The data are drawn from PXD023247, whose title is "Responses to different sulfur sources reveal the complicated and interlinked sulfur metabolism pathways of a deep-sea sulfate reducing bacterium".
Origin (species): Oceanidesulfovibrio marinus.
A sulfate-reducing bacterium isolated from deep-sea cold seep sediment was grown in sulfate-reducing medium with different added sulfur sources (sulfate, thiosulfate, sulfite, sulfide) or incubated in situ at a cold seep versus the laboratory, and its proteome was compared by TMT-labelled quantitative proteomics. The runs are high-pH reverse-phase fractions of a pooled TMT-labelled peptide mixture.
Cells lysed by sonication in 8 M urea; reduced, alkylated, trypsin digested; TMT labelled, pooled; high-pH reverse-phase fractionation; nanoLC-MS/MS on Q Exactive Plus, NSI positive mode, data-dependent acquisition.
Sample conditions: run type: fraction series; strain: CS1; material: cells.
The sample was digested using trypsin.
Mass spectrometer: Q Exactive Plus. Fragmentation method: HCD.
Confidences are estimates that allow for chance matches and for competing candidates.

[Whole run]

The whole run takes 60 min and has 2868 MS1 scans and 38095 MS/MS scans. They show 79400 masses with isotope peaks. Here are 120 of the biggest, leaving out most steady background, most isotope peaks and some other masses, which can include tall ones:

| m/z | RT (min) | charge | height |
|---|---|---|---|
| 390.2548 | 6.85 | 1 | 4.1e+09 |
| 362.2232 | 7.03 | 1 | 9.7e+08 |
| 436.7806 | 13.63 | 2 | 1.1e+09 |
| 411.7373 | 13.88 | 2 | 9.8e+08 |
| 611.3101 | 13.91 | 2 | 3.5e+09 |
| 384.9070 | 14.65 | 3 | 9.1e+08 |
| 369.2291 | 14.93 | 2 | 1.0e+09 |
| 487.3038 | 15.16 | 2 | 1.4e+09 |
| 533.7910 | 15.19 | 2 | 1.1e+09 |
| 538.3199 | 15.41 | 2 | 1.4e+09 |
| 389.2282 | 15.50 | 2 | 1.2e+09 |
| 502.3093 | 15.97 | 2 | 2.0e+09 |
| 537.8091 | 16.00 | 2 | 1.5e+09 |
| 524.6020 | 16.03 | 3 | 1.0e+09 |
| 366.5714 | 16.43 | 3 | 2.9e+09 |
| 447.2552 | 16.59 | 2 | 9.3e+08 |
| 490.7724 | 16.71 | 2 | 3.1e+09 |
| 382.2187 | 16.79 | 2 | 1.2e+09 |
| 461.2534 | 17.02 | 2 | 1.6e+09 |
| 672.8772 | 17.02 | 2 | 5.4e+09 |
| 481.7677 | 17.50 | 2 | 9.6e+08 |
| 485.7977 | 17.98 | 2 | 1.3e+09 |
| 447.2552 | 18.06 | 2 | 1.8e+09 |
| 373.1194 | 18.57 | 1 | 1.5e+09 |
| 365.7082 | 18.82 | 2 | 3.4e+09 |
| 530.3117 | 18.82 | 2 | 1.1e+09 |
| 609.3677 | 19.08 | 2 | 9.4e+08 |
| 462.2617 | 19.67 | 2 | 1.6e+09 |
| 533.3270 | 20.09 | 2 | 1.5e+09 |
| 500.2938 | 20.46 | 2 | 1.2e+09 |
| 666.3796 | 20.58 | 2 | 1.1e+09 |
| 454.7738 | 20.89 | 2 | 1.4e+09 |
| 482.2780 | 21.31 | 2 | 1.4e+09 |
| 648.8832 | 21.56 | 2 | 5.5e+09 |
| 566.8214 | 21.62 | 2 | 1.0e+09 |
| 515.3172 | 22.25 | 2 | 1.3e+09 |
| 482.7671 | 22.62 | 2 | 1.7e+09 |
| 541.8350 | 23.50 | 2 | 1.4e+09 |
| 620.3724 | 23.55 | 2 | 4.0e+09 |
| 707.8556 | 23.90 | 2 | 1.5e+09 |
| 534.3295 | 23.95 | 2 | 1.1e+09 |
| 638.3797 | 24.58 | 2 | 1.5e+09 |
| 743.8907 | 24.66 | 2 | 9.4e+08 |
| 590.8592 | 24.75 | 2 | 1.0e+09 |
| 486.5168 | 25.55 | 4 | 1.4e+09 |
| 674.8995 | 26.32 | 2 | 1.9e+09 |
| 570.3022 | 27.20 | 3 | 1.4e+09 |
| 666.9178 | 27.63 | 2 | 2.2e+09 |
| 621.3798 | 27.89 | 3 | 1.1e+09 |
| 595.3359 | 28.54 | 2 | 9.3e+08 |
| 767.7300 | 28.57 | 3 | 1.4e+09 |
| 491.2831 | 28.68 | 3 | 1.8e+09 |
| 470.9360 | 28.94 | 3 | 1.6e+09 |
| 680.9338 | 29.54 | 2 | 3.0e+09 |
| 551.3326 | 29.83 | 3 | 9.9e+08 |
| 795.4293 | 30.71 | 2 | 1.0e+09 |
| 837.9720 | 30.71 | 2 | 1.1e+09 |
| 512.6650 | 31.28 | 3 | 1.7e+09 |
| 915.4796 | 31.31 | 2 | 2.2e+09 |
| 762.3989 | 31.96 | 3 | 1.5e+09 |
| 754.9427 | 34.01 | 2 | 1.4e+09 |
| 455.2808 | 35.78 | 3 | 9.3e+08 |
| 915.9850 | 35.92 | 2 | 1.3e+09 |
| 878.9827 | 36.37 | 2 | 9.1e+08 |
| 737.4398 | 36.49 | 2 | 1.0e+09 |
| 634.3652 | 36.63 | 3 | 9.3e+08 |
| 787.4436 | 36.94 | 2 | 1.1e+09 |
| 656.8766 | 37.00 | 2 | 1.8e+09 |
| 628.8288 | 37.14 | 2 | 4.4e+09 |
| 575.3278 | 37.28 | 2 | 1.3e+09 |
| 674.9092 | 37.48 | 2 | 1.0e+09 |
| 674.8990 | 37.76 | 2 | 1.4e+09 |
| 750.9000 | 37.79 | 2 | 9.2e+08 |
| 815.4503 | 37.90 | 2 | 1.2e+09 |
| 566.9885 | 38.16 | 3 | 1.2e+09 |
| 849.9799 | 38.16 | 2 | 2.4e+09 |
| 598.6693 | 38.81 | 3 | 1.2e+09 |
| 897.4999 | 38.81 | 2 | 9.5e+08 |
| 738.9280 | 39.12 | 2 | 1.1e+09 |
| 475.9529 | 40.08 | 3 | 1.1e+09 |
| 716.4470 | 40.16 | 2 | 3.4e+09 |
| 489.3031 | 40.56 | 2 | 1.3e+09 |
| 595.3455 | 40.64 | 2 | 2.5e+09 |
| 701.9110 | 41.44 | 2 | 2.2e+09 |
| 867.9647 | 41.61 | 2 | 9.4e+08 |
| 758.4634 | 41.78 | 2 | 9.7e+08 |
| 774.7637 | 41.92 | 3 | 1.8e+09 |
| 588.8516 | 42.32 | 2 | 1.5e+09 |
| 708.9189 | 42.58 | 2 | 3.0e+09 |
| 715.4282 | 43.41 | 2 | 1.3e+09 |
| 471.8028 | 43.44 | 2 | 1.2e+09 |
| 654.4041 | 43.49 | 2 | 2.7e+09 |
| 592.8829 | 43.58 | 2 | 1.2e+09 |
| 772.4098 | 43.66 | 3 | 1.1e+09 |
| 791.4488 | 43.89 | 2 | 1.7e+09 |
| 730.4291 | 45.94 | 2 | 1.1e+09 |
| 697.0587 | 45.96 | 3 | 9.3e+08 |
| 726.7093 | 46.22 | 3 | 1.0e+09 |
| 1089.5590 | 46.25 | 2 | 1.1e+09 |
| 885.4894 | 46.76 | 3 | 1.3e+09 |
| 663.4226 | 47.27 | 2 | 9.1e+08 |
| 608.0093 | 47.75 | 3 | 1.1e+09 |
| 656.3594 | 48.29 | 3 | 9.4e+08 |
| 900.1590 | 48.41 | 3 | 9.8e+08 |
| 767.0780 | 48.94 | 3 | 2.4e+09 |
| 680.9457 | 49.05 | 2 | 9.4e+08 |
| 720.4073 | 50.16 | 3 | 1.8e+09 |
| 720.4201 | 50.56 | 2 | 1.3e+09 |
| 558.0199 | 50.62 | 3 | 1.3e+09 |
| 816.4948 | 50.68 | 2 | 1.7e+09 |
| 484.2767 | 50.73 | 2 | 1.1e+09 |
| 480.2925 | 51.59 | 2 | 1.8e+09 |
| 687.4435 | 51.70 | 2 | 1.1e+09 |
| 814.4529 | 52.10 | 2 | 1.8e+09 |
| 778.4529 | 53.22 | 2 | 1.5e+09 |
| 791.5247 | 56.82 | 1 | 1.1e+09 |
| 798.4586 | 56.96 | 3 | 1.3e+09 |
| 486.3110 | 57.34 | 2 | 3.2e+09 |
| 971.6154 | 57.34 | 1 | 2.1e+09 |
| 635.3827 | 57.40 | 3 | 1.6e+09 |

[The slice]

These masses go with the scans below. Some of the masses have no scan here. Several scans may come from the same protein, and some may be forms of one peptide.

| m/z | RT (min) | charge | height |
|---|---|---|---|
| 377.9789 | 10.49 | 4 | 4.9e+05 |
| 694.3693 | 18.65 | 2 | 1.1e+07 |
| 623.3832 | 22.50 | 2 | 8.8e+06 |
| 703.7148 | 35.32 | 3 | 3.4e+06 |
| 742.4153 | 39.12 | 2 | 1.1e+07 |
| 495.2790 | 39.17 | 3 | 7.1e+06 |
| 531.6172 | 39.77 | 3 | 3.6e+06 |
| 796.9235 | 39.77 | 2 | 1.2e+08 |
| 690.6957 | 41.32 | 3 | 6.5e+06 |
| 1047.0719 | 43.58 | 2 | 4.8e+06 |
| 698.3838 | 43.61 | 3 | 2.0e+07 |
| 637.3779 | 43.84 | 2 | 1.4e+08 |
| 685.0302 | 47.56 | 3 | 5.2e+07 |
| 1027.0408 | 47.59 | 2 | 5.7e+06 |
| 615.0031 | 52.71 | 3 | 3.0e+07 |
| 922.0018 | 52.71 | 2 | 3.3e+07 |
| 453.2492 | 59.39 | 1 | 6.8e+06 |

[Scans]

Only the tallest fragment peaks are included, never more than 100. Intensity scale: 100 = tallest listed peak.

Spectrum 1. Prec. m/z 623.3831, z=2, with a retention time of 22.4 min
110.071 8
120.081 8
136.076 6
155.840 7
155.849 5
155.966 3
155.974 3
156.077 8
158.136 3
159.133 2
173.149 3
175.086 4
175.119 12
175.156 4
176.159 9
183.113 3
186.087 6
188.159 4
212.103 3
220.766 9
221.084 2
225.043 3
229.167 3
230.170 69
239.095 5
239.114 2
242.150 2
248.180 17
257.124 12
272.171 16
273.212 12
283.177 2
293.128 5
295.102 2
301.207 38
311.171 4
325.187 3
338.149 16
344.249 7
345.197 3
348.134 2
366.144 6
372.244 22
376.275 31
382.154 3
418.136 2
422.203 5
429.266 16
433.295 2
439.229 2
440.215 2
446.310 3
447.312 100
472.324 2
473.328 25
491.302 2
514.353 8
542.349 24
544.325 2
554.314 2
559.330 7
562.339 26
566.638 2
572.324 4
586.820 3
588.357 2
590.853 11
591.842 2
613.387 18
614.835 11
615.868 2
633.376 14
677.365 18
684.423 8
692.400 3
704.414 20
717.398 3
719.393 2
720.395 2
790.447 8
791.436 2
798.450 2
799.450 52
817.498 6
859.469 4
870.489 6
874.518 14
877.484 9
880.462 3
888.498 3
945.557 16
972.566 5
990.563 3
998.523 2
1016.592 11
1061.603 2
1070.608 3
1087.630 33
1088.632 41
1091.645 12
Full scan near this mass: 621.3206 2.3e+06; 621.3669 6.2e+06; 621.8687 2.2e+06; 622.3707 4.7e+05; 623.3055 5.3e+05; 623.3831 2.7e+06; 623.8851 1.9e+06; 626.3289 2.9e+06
Peak assignments: y1+ = 376.275 | y2+ = 447.312 | y3+ = 562.339 | y4+ = 633.376 | y5+ = 704.414 | y6+ = 817.498 | y7+ = 874.518 | y8+ = 945.557 | b1+ = 301.207 | b2+ = 372.244 | b3+ = 429.266 | b4+ = 542.349 | b5+ = 613.387 | b6+ = 684.423 | b7+ = 799.450 | b8+ = 870.489 | y3-H2O+ = 544.325 | a1+ = 273.212 | a2+ = 344.249 | a4+ = 514.353 | int AGL = 242.150 | tag ion = 230.170
Best match: [+229.1629]-AAGLAADAK[+229.1629]
Estimated confidence: secure, 99%

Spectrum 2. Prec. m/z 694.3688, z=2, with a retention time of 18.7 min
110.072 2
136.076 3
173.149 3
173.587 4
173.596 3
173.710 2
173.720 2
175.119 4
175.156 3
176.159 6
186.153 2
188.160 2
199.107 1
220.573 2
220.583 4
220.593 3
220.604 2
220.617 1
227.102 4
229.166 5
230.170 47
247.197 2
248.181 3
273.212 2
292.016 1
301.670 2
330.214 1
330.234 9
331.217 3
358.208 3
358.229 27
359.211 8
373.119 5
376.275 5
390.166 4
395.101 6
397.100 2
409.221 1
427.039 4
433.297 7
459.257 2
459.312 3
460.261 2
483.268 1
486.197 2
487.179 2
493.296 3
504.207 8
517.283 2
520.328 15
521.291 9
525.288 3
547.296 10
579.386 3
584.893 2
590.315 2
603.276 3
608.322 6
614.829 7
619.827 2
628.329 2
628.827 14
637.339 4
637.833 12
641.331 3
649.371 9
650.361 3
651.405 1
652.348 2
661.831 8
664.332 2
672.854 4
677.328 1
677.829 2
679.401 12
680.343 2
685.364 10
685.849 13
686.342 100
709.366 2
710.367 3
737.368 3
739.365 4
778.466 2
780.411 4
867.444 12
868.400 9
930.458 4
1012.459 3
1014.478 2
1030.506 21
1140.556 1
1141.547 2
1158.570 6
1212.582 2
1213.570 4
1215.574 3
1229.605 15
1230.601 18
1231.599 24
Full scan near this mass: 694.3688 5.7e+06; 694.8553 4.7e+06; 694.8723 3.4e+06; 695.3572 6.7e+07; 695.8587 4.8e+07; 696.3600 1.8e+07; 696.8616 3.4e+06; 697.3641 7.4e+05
Peak assignments: y1+ = 376.275 | y2+ = 433.297 | y3+ = 520.328 | y4+ = 649.371 | y5+ = 780.411 | y6+ = 867.444 | y7+ = 1030.506 | b1+ = 358.229 | b2+ = 521.291 | b3+ = 608.322 | b4+ = 739.365 | b5+ = 868.400 | b7+ = 1012.459 | b3-H2O+ = 590.315 | a1+ = 330.234 | a2+ = 493.296 | parent-H2O++ = 685.364 | parent-NH3++ = 685.849 | immonium Y = 136.076 | tag ion = 230.170
Best match: [+229.1629]-QYSMESGK[+229.1629]
Estimated confidence: secure, 99%

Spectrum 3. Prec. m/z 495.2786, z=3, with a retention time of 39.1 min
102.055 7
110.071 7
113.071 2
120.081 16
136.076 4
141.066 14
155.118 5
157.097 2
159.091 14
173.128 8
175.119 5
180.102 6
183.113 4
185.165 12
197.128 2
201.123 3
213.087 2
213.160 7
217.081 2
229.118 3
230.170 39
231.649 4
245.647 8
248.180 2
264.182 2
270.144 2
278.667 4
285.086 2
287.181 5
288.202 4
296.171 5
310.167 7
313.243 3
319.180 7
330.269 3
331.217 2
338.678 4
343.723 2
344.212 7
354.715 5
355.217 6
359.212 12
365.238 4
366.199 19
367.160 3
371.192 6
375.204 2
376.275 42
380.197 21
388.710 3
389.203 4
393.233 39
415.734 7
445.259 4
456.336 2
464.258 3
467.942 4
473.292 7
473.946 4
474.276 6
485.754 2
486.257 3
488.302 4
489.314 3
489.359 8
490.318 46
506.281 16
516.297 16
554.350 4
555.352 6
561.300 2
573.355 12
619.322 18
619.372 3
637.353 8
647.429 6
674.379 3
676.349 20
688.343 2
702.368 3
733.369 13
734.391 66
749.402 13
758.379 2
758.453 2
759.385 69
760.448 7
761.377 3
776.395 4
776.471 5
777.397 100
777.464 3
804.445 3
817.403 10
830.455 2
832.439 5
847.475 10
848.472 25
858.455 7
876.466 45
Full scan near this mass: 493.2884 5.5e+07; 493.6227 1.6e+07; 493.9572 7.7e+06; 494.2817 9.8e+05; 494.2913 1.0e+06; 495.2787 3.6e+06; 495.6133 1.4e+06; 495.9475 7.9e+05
Peak assignments: y1+ = 376.275 | y2+ = 490.318 | y3+ = 637.353 | y3++ = 319.180 | b1+ = 359.212 | b2+ = 506.281 | b4+ = 734.391 | b5+ = 847.475 | y2-NH3+ = 473.292 | y3-CH4SO+ = 573.355 | y3-CH4SO++ = 287.181 | a1+ = 331.217 | parent-CH4SO+++ = 473.946 | immonium E = 102.055 | immonium F = 120.081 | tag ion = 230.170 | parent-CH4SO+++ isotope = 474.276
Best match: [+229.1629]-EFLDIM[+15.9949]NK[+229.1629]
Estimated confidence: secure, 99%

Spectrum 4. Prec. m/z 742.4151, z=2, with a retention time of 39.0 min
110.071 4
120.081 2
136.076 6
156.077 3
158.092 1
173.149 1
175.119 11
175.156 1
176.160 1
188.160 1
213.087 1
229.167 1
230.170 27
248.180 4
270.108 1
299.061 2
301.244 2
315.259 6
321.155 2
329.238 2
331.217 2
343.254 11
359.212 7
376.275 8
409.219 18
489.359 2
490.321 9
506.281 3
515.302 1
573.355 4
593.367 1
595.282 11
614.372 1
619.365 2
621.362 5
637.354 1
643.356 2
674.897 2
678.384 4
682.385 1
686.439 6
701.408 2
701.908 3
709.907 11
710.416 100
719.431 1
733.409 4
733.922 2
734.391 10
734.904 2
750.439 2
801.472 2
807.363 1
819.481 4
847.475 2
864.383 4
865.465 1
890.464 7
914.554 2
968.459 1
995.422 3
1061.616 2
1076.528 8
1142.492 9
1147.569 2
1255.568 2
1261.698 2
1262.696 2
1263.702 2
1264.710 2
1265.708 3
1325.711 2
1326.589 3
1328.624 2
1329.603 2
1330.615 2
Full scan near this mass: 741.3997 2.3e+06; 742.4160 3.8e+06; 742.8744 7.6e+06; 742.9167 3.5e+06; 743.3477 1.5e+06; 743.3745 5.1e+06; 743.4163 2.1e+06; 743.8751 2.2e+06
The same neutral mass as scan 3, in a different charge state and at about the same time. Recurring here: scan 3's b1+, b2+, b4+, b5+, y1+, y2+ and y3+.
Peak assignments: y1+ = 376.275 | y2+ = 490.321 | y3+ = 637.354 | y4+ = 750.439 | y5+ = 865.465 | b1+ = 359.212 | b2+ = 506.281 | b3+ = 619.365 | b4+ = 734.391 | b5+ = 847.475 | y3-CH4SO+ = 573.355 | y4-CH4SO+ = 686.439 | y5-CH4SO+ = 801.472 | y6-CH4SO+ = 914.554 | y7-CH4SO+ = 1061.616 | a1+ = 331.217 | a5+ = 819.481 | parent-CH4SO++ = 710.416 | parent-H2O++ = 733.409 | immonium F = 120.081 | tag ion = 230.170
Best match: [+229.1629]-EFLDIM[+15.9949]NK[+229.1629]
Estimated confidence: probable, 90%
Probable co-eluting peptide: [+229.1629]-IFMGPDADAYR, charge 2, m/z 742.87; its peaks: y1+ = 175.119 | y3+ = 409.219 | y5+ = 595.282 | b3+ = 621.362 | b4+ = 678.384 | y7+ = 807.363 | y8+ = 864.383 | b6+ = 890.464 | y9+ = 995.422 | b8+ = 1076.528 | y10+ = 1142.492 | b9+ = 1147.569

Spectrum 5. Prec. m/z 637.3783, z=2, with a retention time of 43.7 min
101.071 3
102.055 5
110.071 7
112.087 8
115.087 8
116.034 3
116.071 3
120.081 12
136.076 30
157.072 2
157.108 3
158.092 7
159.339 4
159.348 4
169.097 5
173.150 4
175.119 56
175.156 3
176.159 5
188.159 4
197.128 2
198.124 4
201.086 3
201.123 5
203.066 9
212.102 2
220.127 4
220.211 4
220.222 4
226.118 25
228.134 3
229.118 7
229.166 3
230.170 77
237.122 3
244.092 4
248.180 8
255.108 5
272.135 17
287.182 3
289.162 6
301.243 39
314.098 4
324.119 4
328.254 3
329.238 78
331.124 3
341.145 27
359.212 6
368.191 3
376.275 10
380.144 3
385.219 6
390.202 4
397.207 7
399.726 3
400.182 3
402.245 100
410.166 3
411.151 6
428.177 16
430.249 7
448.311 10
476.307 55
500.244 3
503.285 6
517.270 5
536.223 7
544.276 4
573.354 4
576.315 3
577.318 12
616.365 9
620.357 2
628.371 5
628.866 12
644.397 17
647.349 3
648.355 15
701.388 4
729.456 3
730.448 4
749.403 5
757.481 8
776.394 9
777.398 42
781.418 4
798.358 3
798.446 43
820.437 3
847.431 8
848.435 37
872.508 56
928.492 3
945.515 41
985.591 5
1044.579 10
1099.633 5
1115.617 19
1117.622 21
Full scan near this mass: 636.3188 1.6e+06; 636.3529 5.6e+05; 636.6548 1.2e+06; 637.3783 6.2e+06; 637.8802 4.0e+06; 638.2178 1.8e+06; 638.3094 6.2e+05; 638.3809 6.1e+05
Peak assignments: y1+ = 175.119 | y2+ = 289.162 | y3+ = 402.245 | y4+ = 517.270 | y6+ = 701.388 | y7+ = 798.446 | y7++ = 399.726 | y8+ = 945.515 | b1+ = 329.238 | b2+ = 476.307 | b3+ = 573.354 | b4+ = 644.397 | b5+ = 757.481 | b6+ = 872.508 | b7+ = 985.591 | b8+ = 1099.633 | y1-H2O+ = 157.108 | y1-NH3+ = 158.092 | y2-NH3+ = 272.135 | y3-NH3+ = 385.219 | y4-NH3+ = 500.244 | y7-NH3+ = 781.418 | y8-NH3+ = 928.492 | a1+ = 301.243 | a2+ = 448.311 | parent-H2O++ = 628.371 | parent-NH3++ = 628.866 | int PA = 169.097 | int ID-CO = 201.123 | int IN = 228.134 | int ID = 229.118 | int PAID = 397.207 | immonium R-NH3 = 112.087 | immonium F = 120.081 | tag ion = 230.170
Best match: [+229.1629]-VFPAIDINR
Estimated confidence: secure, 99%
Probable co-eluting peptide: [+229.1629]-C[+57.0215]LIITYDYVSNC[+57.0215]R, charge 3, m/z 635.98; its peaks: b2+ = 503.285 | y4+ = 536.223 | b3+ = 616.365 | b4+ = 729.456 | y6+ = 798.358

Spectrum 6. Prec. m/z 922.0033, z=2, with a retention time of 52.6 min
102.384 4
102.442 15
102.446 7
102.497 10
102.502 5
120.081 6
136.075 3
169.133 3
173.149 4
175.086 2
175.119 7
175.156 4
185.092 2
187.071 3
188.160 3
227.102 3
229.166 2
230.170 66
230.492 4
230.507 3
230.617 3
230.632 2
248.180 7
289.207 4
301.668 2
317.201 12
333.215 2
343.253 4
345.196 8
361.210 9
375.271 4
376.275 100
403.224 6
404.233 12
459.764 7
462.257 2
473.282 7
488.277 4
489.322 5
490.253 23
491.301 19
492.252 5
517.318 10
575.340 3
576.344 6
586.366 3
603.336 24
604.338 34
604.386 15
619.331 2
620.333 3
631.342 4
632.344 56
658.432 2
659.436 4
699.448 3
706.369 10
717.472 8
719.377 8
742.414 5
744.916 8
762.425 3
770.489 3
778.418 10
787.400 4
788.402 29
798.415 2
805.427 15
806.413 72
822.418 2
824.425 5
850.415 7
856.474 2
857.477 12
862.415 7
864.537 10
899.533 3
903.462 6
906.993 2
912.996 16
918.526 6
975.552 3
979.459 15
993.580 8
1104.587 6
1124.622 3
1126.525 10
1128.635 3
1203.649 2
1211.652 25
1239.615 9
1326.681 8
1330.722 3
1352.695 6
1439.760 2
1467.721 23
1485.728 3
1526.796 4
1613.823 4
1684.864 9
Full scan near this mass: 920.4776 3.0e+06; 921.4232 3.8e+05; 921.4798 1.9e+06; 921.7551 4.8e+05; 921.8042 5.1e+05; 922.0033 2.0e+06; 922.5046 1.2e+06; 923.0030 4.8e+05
Peak assignments: y1+ = 376.275 | y2+ = 491.301 | y3+ = 604.386 | y4+ = 717.472 | y5+ = 864.537 | y6+ = 993.580 | y7+ = 1124.622 | y8+ = 1211.652 | y9+ = 1326.681 | y10+ = 1439.760 | y11+ = 1526.796 | b1+ = 317.201 | b2+ = 404.233 | b3+ = 517.318 | b4+ = 632.344 | b5+ = 719.377 | b6+ = 850.415 | b7+ = 979.459 | b8+ = 1126.525 | b9+ = 1239.615 | b10+ = 1352.695 | b11+ = 1467.721 | a1+ = 289.207 | a3+ = 489.322 | a6+ = 822.418 | parent-H2O++ = 912.996 | immonium F = 120.081 | tag ion = 230.170
Best match: [+229.1629]-SSIDSMEFLLDK[+229.1629]
Estimated confidence: secure, 99%

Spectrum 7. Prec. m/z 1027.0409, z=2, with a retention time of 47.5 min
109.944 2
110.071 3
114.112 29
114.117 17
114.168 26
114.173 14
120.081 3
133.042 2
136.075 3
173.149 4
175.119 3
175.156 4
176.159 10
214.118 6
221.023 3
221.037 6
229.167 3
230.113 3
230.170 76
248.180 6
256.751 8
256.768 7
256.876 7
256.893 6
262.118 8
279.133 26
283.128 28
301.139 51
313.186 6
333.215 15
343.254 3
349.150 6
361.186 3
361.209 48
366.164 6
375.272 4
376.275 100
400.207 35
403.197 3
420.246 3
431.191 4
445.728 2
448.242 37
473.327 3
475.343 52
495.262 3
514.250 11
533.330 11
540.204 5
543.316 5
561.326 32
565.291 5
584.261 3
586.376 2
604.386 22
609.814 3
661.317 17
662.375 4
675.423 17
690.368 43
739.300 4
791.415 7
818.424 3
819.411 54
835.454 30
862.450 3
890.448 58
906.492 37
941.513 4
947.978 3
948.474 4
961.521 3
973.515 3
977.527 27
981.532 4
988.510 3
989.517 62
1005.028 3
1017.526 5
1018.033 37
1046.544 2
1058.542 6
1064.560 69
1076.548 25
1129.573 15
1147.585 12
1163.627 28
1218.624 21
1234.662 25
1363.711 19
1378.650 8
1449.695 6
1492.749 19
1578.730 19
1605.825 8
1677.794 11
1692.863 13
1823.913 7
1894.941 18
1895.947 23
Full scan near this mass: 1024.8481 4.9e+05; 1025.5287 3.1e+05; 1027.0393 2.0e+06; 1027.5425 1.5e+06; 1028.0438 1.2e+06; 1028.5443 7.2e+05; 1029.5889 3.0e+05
Peak assignments: y1+ = 376.275 | y2+ = 475.343 | y3+ = 604.386 | y4+ = 675.423 | y5+ = 835.454 | y6+ = 906.492 | y7+ = 977.527 | y8+ = 1064.560 | y9+ = 1163.627 | y10+ = 1234.662 | y11+ = 1363.711 | y12+ = 1492.749 | y13+ = 1605.825 | y14+ = 1692.863 | b1+ = 361.209 | b2+ = 448.242 | b3+ = 561.326 | b4+ = 690.368 | b5+ = 819.411 | b6+ = 890.448 | b7+ = 989.517 | b8+ = 1076.548 | b9+ = 1147.585 | b10+ = 1218.624 | b11+ = 1378.650 | b12+ = 1449.695 | b13+ = 1578.730 | b14+ = 1677.794 | y3-H2O+ = 586.376 | y5-NH3+ = 818.424 | y8-H2O+ = 1046.544 | b3-H2O+ = 543.316 | b8-H2O+ = 1058.542 | b9-H2O+ = 1129.573 | a1+ = 333.215 | a2+ = 420.246 | a3+ = 533.330 | a4+ = 662.375 | a5+ = 791.415 | a6+ = 862.450 | a7+ = 961.521 | parent-H2O++ = 1018.033 | int SAA = 230.113 | immonium C(cam) = 133.042 | tag ion = 230.170
Best match: [+229.1629]-MSIEEAVSAAC[+57.0215]AEVK[+229.1629]
Estimated confidence: secure, 99%

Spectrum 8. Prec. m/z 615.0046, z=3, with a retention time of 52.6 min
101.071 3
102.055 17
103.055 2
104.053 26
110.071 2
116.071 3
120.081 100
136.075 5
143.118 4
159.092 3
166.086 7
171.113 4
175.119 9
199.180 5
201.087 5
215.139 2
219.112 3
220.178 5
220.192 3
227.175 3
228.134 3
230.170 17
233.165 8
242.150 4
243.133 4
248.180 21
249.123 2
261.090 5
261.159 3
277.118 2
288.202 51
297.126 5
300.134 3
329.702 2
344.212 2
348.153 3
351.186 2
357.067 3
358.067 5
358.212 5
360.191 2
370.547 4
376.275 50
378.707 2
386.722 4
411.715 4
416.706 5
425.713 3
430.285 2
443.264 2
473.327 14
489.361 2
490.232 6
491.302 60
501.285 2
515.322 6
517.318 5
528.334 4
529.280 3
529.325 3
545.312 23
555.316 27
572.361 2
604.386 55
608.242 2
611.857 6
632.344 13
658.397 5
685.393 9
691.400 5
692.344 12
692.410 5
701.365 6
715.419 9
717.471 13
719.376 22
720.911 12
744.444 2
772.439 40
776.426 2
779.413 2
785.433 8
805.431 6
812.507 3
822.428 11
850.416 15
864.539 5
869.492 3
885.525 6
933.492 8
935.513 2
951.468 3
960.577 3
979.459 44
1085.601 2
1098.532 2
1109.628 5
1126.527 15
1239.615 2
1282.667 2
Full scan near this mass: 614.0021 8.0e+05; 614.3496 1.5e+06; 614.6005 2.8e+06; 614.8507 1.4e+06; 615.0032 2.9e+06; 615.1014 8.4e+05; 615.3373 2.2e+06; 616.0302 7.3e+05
The same neutral mass as scan 6, at another charge and at about the same time. The peaks in common include that scan's b7+, b8+, b9+, y1+, y2+, y3+, y4+ and y5+.
Peak assignments: y1+ = 376.275 | y2+ = 491.302 | y3+ = 604.386 | y4+ = 717.471 | y5+ = 864.539 | b3+ = 517.318 | b4+ = 632.344 | b5+ = 719.376 | b6+ = 850.416 | b7+ = 979.459 | b8+ = 1126.527 | b9+ = 1239.615 | b5-H2O+ = 701.365 | a7+ = 951.468 | a8+ = 1098.532 | int LL-CO = 199.180 | int LL = 227.175 | int FL-CO = 233.165 | int EF-CO = 249.123 | int ME = 261.090 | int FL = 261.159 | int EF = 277.118 | immonium E = 102.055 | immonium M = 104.053 | immonium F = 120.081 | tag ion = 230.170
Best match: [+229.1629]-SSIDSMEFLLDK[+229.1629]
Estimated confidence: secure, 99%

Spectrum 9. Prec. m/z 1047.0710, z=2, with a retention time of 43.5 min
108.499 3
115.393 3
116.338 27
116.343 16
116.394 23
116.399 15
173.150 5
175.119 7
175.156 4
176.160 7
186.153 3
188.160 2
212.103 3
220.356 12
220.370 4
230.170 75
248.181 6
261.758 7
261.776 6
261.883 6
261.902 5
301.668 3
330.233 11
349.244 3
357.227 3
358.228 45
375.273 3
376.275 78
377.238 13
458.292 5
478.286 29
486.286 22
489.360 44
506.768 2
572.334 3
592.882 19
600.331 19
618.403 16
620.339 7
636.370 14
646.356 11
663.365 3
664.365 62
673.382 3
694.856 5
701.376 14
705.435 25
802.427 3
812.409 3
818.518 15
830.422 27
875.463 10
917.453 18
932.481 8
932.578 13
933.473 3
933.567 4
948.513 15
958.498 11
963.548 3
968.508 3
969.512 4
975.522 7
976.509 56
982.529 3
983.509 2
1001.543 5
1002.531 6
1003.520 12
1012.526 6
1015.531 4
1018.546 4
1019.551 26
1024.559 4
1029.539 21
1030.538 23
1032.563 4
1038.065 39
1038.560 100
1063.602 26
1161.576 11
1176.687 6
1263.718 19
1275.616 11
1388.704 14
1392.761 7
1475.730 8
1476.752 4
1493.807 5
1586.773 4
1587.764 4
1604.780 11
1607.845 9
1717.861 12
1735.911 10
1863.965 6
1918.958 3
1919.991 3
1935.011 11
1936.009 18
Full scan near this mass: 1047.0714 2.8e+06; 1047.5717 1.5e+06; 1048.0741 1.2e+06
Peak assignments: y1+ = 376.275 | y2+ = 489.360 | y3+ = 618.403 | y4+ = 705.435 | y5+ = 818.518 | y7+ = 1063.602 | y8+ = 1176.687 | y9+ = 1263.718 | y10+ = 1392.761 | y11+ = 1493.807 | y12+ = 1607.845 | y13+ = 1735.911 | b1+ = 358.228 | b2+ = 486.286 | b3+ = 600.331 | b4+ = 701.376 | b5+ = 830.422 | b6+ = 917.453 | b7+ = 1030.538 | b8+ = 1161.576 | b9+ = 1275.616 | b10+ = 1388.704 | b11+ = 1475.730 | b12+ = 1604.780 | b13+ = 1717.861 | b5-H2O+ = 812.409 | b7-H2O+ = 1012.526 | b12-H2O+ = 1586.773 | b12-NH3+ = 1587.764 | a1+ = 330.233 | a2+ = 458.292 | a3+ = 572.334 | a4+ = 673.382 | a5+ = 802.427 | parent-H2O++ = 1038.065 | parent-NH3++ = 1038.560 | tag ion = 230.170
Best match: [+229.1629]-QQNTESIMNLSELK[+229.1629]
Estimated confidence: secure, 99%

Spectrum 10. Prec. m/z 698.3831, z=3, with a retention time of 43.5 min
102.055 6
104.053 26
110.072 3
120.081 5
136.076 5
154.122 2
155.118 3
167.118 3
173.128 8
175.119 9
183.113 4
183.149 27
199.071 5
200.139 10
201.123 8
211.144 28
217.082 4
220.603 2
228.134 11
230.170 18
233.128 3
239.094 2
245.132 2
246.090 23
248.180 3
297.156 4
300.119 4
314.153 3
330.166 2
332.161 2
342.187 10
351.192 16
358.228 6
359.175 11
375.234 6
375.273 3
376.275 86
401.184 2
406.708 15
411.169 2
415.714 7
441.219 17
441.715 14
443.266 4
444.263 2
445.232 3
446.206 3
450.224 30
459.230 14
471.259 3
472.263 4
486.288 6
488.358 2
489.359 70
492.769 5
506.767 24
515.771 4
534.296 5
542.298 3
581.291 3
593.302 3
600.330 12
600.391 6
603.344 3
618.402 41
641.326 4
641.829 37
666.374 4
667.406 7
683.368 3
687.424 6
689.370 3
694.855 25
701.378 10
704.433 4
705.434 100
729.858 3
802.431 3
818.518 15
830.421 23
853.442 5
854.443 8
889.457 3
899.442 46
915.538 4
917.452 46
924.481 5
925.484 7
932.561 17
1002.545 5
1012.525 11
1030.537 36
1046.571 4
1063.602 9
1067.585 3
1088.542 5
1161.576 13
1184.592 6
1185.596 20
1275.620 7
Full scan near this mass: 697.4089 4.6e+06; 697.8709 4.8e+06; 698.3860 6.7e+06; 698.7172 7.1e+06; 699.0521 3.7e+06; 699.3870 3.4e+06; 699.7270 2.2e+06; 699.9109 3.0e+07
The same neutral mass as scan 9, in a different charge state and at about the same time. Shared peaks include that scan's b8+, b9+, y1+, y2+, y3+, y4+, y5+ and y7+.
Peak assignments: y1+ = 376.275 | y2+ = 489.359 | y3+ = 618.402 | y4+ = 705.434 | y5+ = 818.518 | y6+ = 932.561 | y7+ = 1063.602 | b1+ = 358.228 | b2+ = 486.288 | b3+ = 600.330 | b4+ = 701.378 | b5+ = 830.421 | b6+ = 917.452 | b7+ = 1030.537 | b8+ = 1161.576 | b9+ = 1275.620 | y3-H2O+ = 600.391 | y4-H2O+ = 687.424 | y6-NH3+ = 915.538 | y7-NH3+ = 1046.571 | b4-H2O+ = 683.368 | b6-H2O+ = 899.442 | b7-H2O+ = 1012.525 | a6+ = 889.457 | a7+ = 1002.545 | int SI-CO = 173.128 | int SI-H2O = 183.113 | int ES-H2O = 199.071 | int NL-CO = 200.139 | int SI = 201.123 | int ES = 217.082 | int NL = 228.134 | int IM = 245.132 | int MN = 246.090 | int SIM-H2O = 314.153 | int ESI = 330.166 | int SIM = 332.161 | int IMN = 359.175 | int SIMN = 446.206 | immonium E = 102.055 | immonium M = 104.053 | tag ion = 230.170
Best match: [+229.1629]-QQNTESIMNLSELK[+229.1629]
Estimated confidence: secure, 99%

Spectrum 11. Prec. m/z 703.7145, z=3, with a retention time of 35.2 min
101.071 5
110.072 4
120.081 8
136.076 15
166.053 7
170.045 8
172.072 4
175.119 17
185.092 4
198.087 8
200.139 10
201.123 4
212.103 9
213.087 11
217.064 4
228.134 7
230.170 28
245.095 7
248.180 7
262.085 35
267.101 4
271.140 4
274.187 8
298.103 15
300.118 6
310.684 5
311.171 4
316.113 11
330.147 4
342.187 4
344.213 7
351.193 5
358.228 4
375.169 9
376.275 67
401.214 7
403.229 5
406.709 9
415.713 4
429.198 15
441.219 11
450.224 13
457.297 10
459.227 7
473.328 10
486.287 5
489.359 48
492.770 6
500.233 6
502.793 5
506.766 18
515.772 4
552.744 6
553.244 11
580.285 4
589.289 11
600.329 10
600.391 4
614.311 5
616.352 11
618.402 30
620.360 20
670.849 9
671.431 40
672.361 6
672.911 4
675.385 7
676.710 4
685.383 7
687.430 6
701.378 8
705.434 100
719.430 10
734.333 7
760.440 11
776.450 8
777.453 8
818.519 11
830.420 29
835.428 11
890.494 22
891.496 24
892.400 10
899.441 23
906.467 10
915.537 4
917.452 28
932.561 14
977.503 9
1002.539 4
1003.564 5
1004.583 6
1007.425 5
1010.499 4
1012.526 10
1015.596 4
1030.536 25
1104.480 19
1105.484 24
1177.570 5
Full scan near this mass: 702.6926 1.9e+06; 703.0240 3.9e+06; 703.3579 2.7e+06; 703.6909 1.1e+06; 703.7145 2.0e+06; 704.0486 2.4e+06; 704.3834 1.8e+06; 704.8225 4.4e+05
Against scan 10, the neutral mass is about 15.99 Da heavier. Recurring here: that scan's b6+, b7+, y1+, y2+, y3+, y4+, y5+ and y6+. Shifted by that mass: scan 10's b8+ to 1177.570.
Peak assignments: y1+ = 376.275 | y2+ = 489.359 | y3+ = 618.402 | y4+ = 705.434 | y5+ = 818.519 | y6+ = 932.561 | b1+ = 358.228 | b2+ = 486.287 | b3+ = 600.329 | b4+ = 701.378 | b5+ = 830.420 | b6+ = 917.452 | b7+ = 1030.536 | b8+ = 1177.570 | y3-H2O+ = 600.391 | y4-H2O++ = 344.213 | y6-NH3+ = 915.537 | y7-CH4SO+ = 1015.596 | b6-H2O+ = 899.441 | b7-H2O+ = 1012.526 | a7+ = 1002.539 | int IM[+15.9949]N = 375.169 | immonium Q = 101.071 | tag ion = 230.170
Best match: [+229.1629]-QQNTESIM[+15.9949]NLSELK[+229.1629]
Estimated confidence: secure, 99%

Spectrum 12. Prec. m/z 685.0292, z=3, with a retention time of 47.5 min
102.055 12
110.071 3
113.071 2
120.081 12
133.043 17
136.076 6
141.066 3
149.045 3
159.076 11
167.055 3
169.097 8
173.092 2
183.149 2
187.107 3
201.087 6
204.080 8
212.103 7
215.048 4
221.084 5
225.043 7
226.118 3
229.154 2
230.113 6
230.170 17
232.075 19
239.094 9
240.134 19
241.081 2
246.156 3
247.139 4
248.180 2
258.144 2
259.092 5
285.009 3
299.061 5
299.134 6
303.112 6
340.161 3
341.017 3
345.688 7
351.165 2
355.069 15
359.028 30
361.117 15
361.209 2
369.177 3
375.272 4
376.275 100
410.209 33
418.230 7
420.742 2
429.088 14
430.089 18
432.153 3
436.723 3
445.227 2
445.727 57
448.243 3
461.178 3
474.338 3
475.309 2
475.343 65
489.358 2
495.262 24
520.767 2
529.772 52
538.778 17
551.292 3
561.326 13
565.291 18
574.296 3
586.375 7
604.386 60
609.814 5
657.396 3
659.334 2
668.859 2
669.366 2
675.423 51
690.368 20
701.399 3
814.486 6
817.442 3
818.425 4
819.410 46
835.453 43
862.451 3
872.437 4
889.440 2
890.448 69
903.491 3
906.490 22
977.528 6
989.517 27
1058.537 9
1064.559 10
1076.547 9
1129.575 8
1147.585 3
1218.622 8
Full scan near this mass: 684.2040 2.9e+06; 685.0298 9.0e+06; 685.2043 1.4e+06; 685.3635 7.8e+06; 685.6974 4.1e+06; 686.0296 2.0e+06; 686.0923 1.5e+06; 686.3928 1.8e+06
The same neutral mass as scan 7, at another charge and at about the same time. The peaks in common include scan 7's y1+, y2+, y3+, y4+, y5+, y6+, y7+ and y8+.
Peak assignments: y1+ = 376.275 | y2+ = 475.343 | y3+ = 604.386 | y4+ = 675.423 | y5+ = 835.453 | y5++ = 418.230 | y6+ = 906.490 | y7+ = 977.528 | y8+ = 1064.559 | b1+ = 361.209 | b2+ = 448.243 | b3+ = 561.326 | b4+ = 690.368 | b5+ = 819.410 | b6+ = 890.448 | b7+ = 989.517 | b8+ = 1076.547 | b9+ = 1147.585 | b10+ = 1218.622 | y3-H2O+ = 586.375 | y5-H2O+ = 817.442 | y5-NH3+ = 818.425 | b6-H2O+ = 872.437 | b8-H2O+ = 1058.537 | b9-H2O+ = 1129.575 | a6+ = 862.451 | int SA-H2O = 141.066 | int SA = 159.076 | int VS-H2O = 169.097 | int EA-CO = 173.092 | int VS = 187.107 | int EA = 201.087 | int AC[+57.0215]-CO = 204.080 | int SAA-H2O = 212.103 | int SAA = 230.113 | int AC[+57.0215] = 232.075 | int AVS-H2O = 240.134 | int EE-H2O = 241.081 | int AVS = 258.144 | int EE = 259.092 | int AAC[+57.0215] = 303.112 | int C[+57.0215]AE = 361.117 | int AC[+57.0215]AE = 432.153 | immonium E = 102.055 | immonium C(cam) = 133.043 | tag ion = 230.170
Best match: [+229.1629]-MSIEEAVSAAC[+57.0215]AEVK[+229.1629]
Estimated confidence: secure, 99%

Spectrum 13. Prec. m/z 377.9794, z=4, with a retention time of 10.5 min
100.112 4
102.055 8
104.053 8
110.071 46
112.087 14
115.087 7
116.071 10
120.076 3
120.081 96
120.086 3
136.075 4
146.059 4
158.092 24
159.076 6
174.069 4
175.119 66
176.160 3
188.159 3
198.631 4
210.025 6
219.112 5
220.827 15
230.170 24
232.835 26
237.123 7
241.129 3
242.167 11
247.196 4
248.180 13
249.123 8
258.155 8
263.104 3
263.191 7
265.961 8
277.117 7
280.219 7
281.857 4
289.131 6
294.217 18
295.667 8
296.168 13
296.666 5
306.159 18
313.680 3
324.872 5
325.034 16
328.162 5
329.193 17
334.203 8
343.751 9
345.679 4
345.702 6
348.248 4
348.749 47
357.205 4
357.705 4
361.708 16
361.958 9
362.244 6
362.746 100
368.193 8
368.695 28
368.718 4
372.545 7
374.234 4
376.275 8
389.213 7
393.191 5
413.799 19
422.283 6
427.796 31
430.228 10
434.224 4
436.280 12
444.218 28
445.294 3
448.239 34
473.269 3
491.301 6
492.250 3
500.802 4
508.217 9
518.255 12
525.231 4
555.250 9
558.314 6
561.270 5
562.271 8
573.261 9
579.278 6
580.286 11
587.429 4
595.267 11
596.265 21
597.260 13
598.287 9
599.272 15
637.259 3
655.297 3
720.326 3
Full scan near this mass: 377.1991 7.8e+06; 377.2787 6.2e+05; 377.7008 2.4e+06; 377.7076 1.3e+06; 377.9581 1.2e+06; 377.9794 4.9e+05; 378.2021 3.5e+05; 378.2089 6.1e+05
Peak assignments: y1+ = 175.119 | y3+ = 389.213 | y4+ = 518.255 | y5++ = 328.162 | y5+++ = 219.112 | b1+ = 587.429 | b1++ = 294.217 | b2++ = 343.751 | b4++ = 427.796 | b6+++ = 374.234 | y1-NH3+ = 158.092 | immonium E = 102.055 | immonium H = 110.071 | immonium R-NH3 = 112.087 | tag ion = 230.170
Best match: [+229.1629]-K[+229.1629]VPAHEVDR
Estimated confidence: secure, 99%

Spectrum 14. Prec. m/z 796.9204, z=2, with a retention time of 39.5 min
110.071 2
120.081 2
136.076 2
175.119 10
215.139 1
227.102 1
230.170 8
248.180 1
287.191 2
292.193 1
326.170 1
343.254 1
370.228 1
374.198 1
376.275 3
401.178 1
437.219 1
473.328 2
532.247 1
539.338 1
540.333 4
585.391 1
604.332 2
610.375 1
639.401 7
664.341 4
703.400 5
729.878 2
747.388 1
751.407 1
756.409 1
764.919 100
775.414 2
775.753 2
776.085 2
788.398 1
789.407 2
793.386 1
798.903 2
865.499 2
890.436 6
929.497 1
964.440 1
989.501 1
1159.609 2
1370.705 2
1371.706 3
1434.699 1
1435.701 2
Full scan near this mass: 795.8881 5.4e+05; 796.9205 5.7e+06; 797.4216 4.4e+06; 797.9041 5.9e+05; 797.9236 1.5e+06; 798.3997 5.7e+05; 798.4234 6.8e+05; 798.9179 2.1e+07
Peak assignments: y1+ = 175.119 | y5+ = 664.341 | y6+ = 793.386 | y7+ = 890.436 | y8+ = 989.501 | y10+ = 1159.609 | b1+ = 287.191 | b4+ = 604.332 | b5+ = 703.400 | b7+ = 929.497 | y3-NH3+ = 401.178 | b2-CH4SO+ = 370.228 | b4-CH4SO+ = 540.333 | b5-CH4SO+ = 639.401 | b7-CH4SO+ = 865.499 | parent-CH4SO++ = 764.919 | parent-NH3++ = 788.398 | immonium F = 120.081 | tag ion = 230.170
Best match: [+229.1629]-GM[+15.9949]GLVPEVFNER
Estimated confidence: secure, 99%

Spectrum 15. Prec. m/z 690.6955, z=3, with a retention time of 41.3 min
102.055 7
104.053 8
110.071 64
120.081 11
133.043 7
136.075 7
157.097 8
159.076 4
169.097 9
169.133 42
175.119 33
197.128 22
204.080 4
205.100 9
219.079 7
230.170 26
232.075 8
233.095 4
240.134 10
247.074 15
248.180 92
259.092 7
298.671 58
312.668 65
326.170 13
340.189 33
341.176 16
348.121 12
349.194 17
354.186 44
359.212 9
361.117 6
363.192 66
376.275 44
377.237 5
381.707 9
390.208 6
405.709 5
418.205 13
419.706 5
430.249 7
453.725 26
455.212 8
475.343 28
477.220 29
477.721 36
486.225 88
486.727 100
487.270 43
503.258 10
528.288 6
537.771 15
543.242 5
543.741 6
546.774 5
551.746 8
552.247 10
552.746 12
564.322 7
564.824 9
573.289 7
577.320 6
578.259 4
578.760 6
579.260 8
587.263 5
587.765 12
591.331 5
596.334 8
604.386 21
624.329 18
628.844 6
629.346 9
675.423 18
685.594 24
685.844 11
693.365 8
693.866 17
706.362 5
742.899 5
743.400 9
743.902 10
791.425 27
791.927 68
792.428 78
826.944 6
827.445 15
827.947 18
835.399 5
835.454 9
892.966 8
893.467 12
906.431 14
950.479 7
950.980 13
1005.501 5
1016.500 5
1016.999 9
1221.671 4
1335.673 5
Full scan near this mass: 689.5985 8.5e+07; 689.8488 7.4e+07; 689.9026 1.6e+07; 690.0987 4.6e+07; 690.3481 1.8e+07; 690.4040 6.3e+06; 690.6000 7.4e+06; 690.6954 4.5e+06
Peak assignments: y1+ = 376.275 | y2+ = 475.343 | y3+ = 604.386 | y4+ = 675.423 | y5+ = 835.454 | b3+ = 577.320 | b4+ = 706.362 | b5+ = 835.399 | b7+ = 1005.501 | immonium E = 102.055 | immonium M = 104.053 | immonium C(cam) = 133.043 | tag ion = 230.170
Best match: [+229.1629]-M[+15.9949]SIEEAVSAAC[+57.0215]AEVK[+229.1629] picked at isotope +1
Estimated confidence: probable, 90%

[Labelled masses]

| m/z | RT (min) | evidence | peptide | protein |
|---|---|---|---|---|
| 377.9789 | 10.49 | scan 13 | [+229.1629]-K[+229.1629]VPAHEVDR | ABC transporter ATP-binding protein (A0A6P1ZE91) |
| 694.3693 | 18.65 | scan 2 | [+229.1629]-QYSMESGK[+229.1629] | rho |
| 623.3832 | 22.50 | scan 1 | [+229.1629]-AAGLAADAK[+229.1629] | ABC transporter ATP-binding protein (A0A6P1ZE91) |
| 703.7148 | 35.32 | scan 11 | [+229.1629]-QQNTESIM[+15.9949]NLSELK[+229.1629] | rho |
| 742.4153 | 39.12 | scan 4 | [+229.1629]-EFLDIM[+15.9949]NK[+229.1629] | rho |
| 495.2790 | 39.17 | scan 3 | [+229.1629]-EFLDIM[+15.9949]NK[+229.1629] | rho |
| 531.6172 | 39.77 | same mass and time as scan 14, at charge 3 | [+229.1629]-GM[+15.9949]GLVPEVFNER | purF |
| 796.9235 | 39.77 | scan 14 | [+229.1629]-GM[+15.9949]GLVPEVFNER | purF |
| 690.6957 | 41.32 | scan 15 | [+229.1629]-M[+15.9949]SIEEAVSAAC[+57.0215]AEVK[+229.1629] picked at isotope +1 | purF |
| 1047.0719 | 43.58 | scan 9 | [+229.1629]-QQNTESIMNLSELK[+229.1629] | rho |
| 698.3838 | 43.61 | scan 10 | [+229.1629]-QQNTESIMNLSELK[+229.1629] | rho |
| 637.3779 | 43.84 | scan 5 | [+229.1629]-VFPAIDINR | rho |
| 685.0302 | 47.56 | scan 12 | [+229.1629]-MSIEEAVSAAC[+57.0215]AEVK[+229.1629] | purF |
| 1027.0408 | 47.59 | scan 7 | [+229.1629]-MSIEEAVSAAC[+57.0215]AEVK[+229.1629] | purF |
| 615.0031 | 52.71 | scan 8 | [+229.1629]-SSIDSMEFLLDK[+229.1629] | rho |
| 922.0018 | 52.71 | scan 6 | [+229.1629]-SSIDSMEFLLDK[+229.1629] | rho |
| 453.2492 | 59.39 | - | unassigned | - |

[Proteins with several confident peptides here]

- Scans 1 and 13: 2 peptides of ABC transporter ATP-binding protein (DQK91_16810, A0A6P1ZE91). These scans cover residues 110-118 and 137-145 of its 363 residues.
- Scans 2, 3, 4, 5, 6, 8, 9, 10 and 11: 5 peptides of Transcription termination factor Rho (rho, A0A6P1ZIF2). These scans cover residues 11-24, 161-168, 368-376, 405-416 and 425-432 of its 432 residues.
- Scans 7, 12, 14 and 15: 2 peptides of Amidophosphoribosyltransferase (purF, A0A6P1ZEC1). These scans cover residues 51-62 and 147-161 of its 467 residues.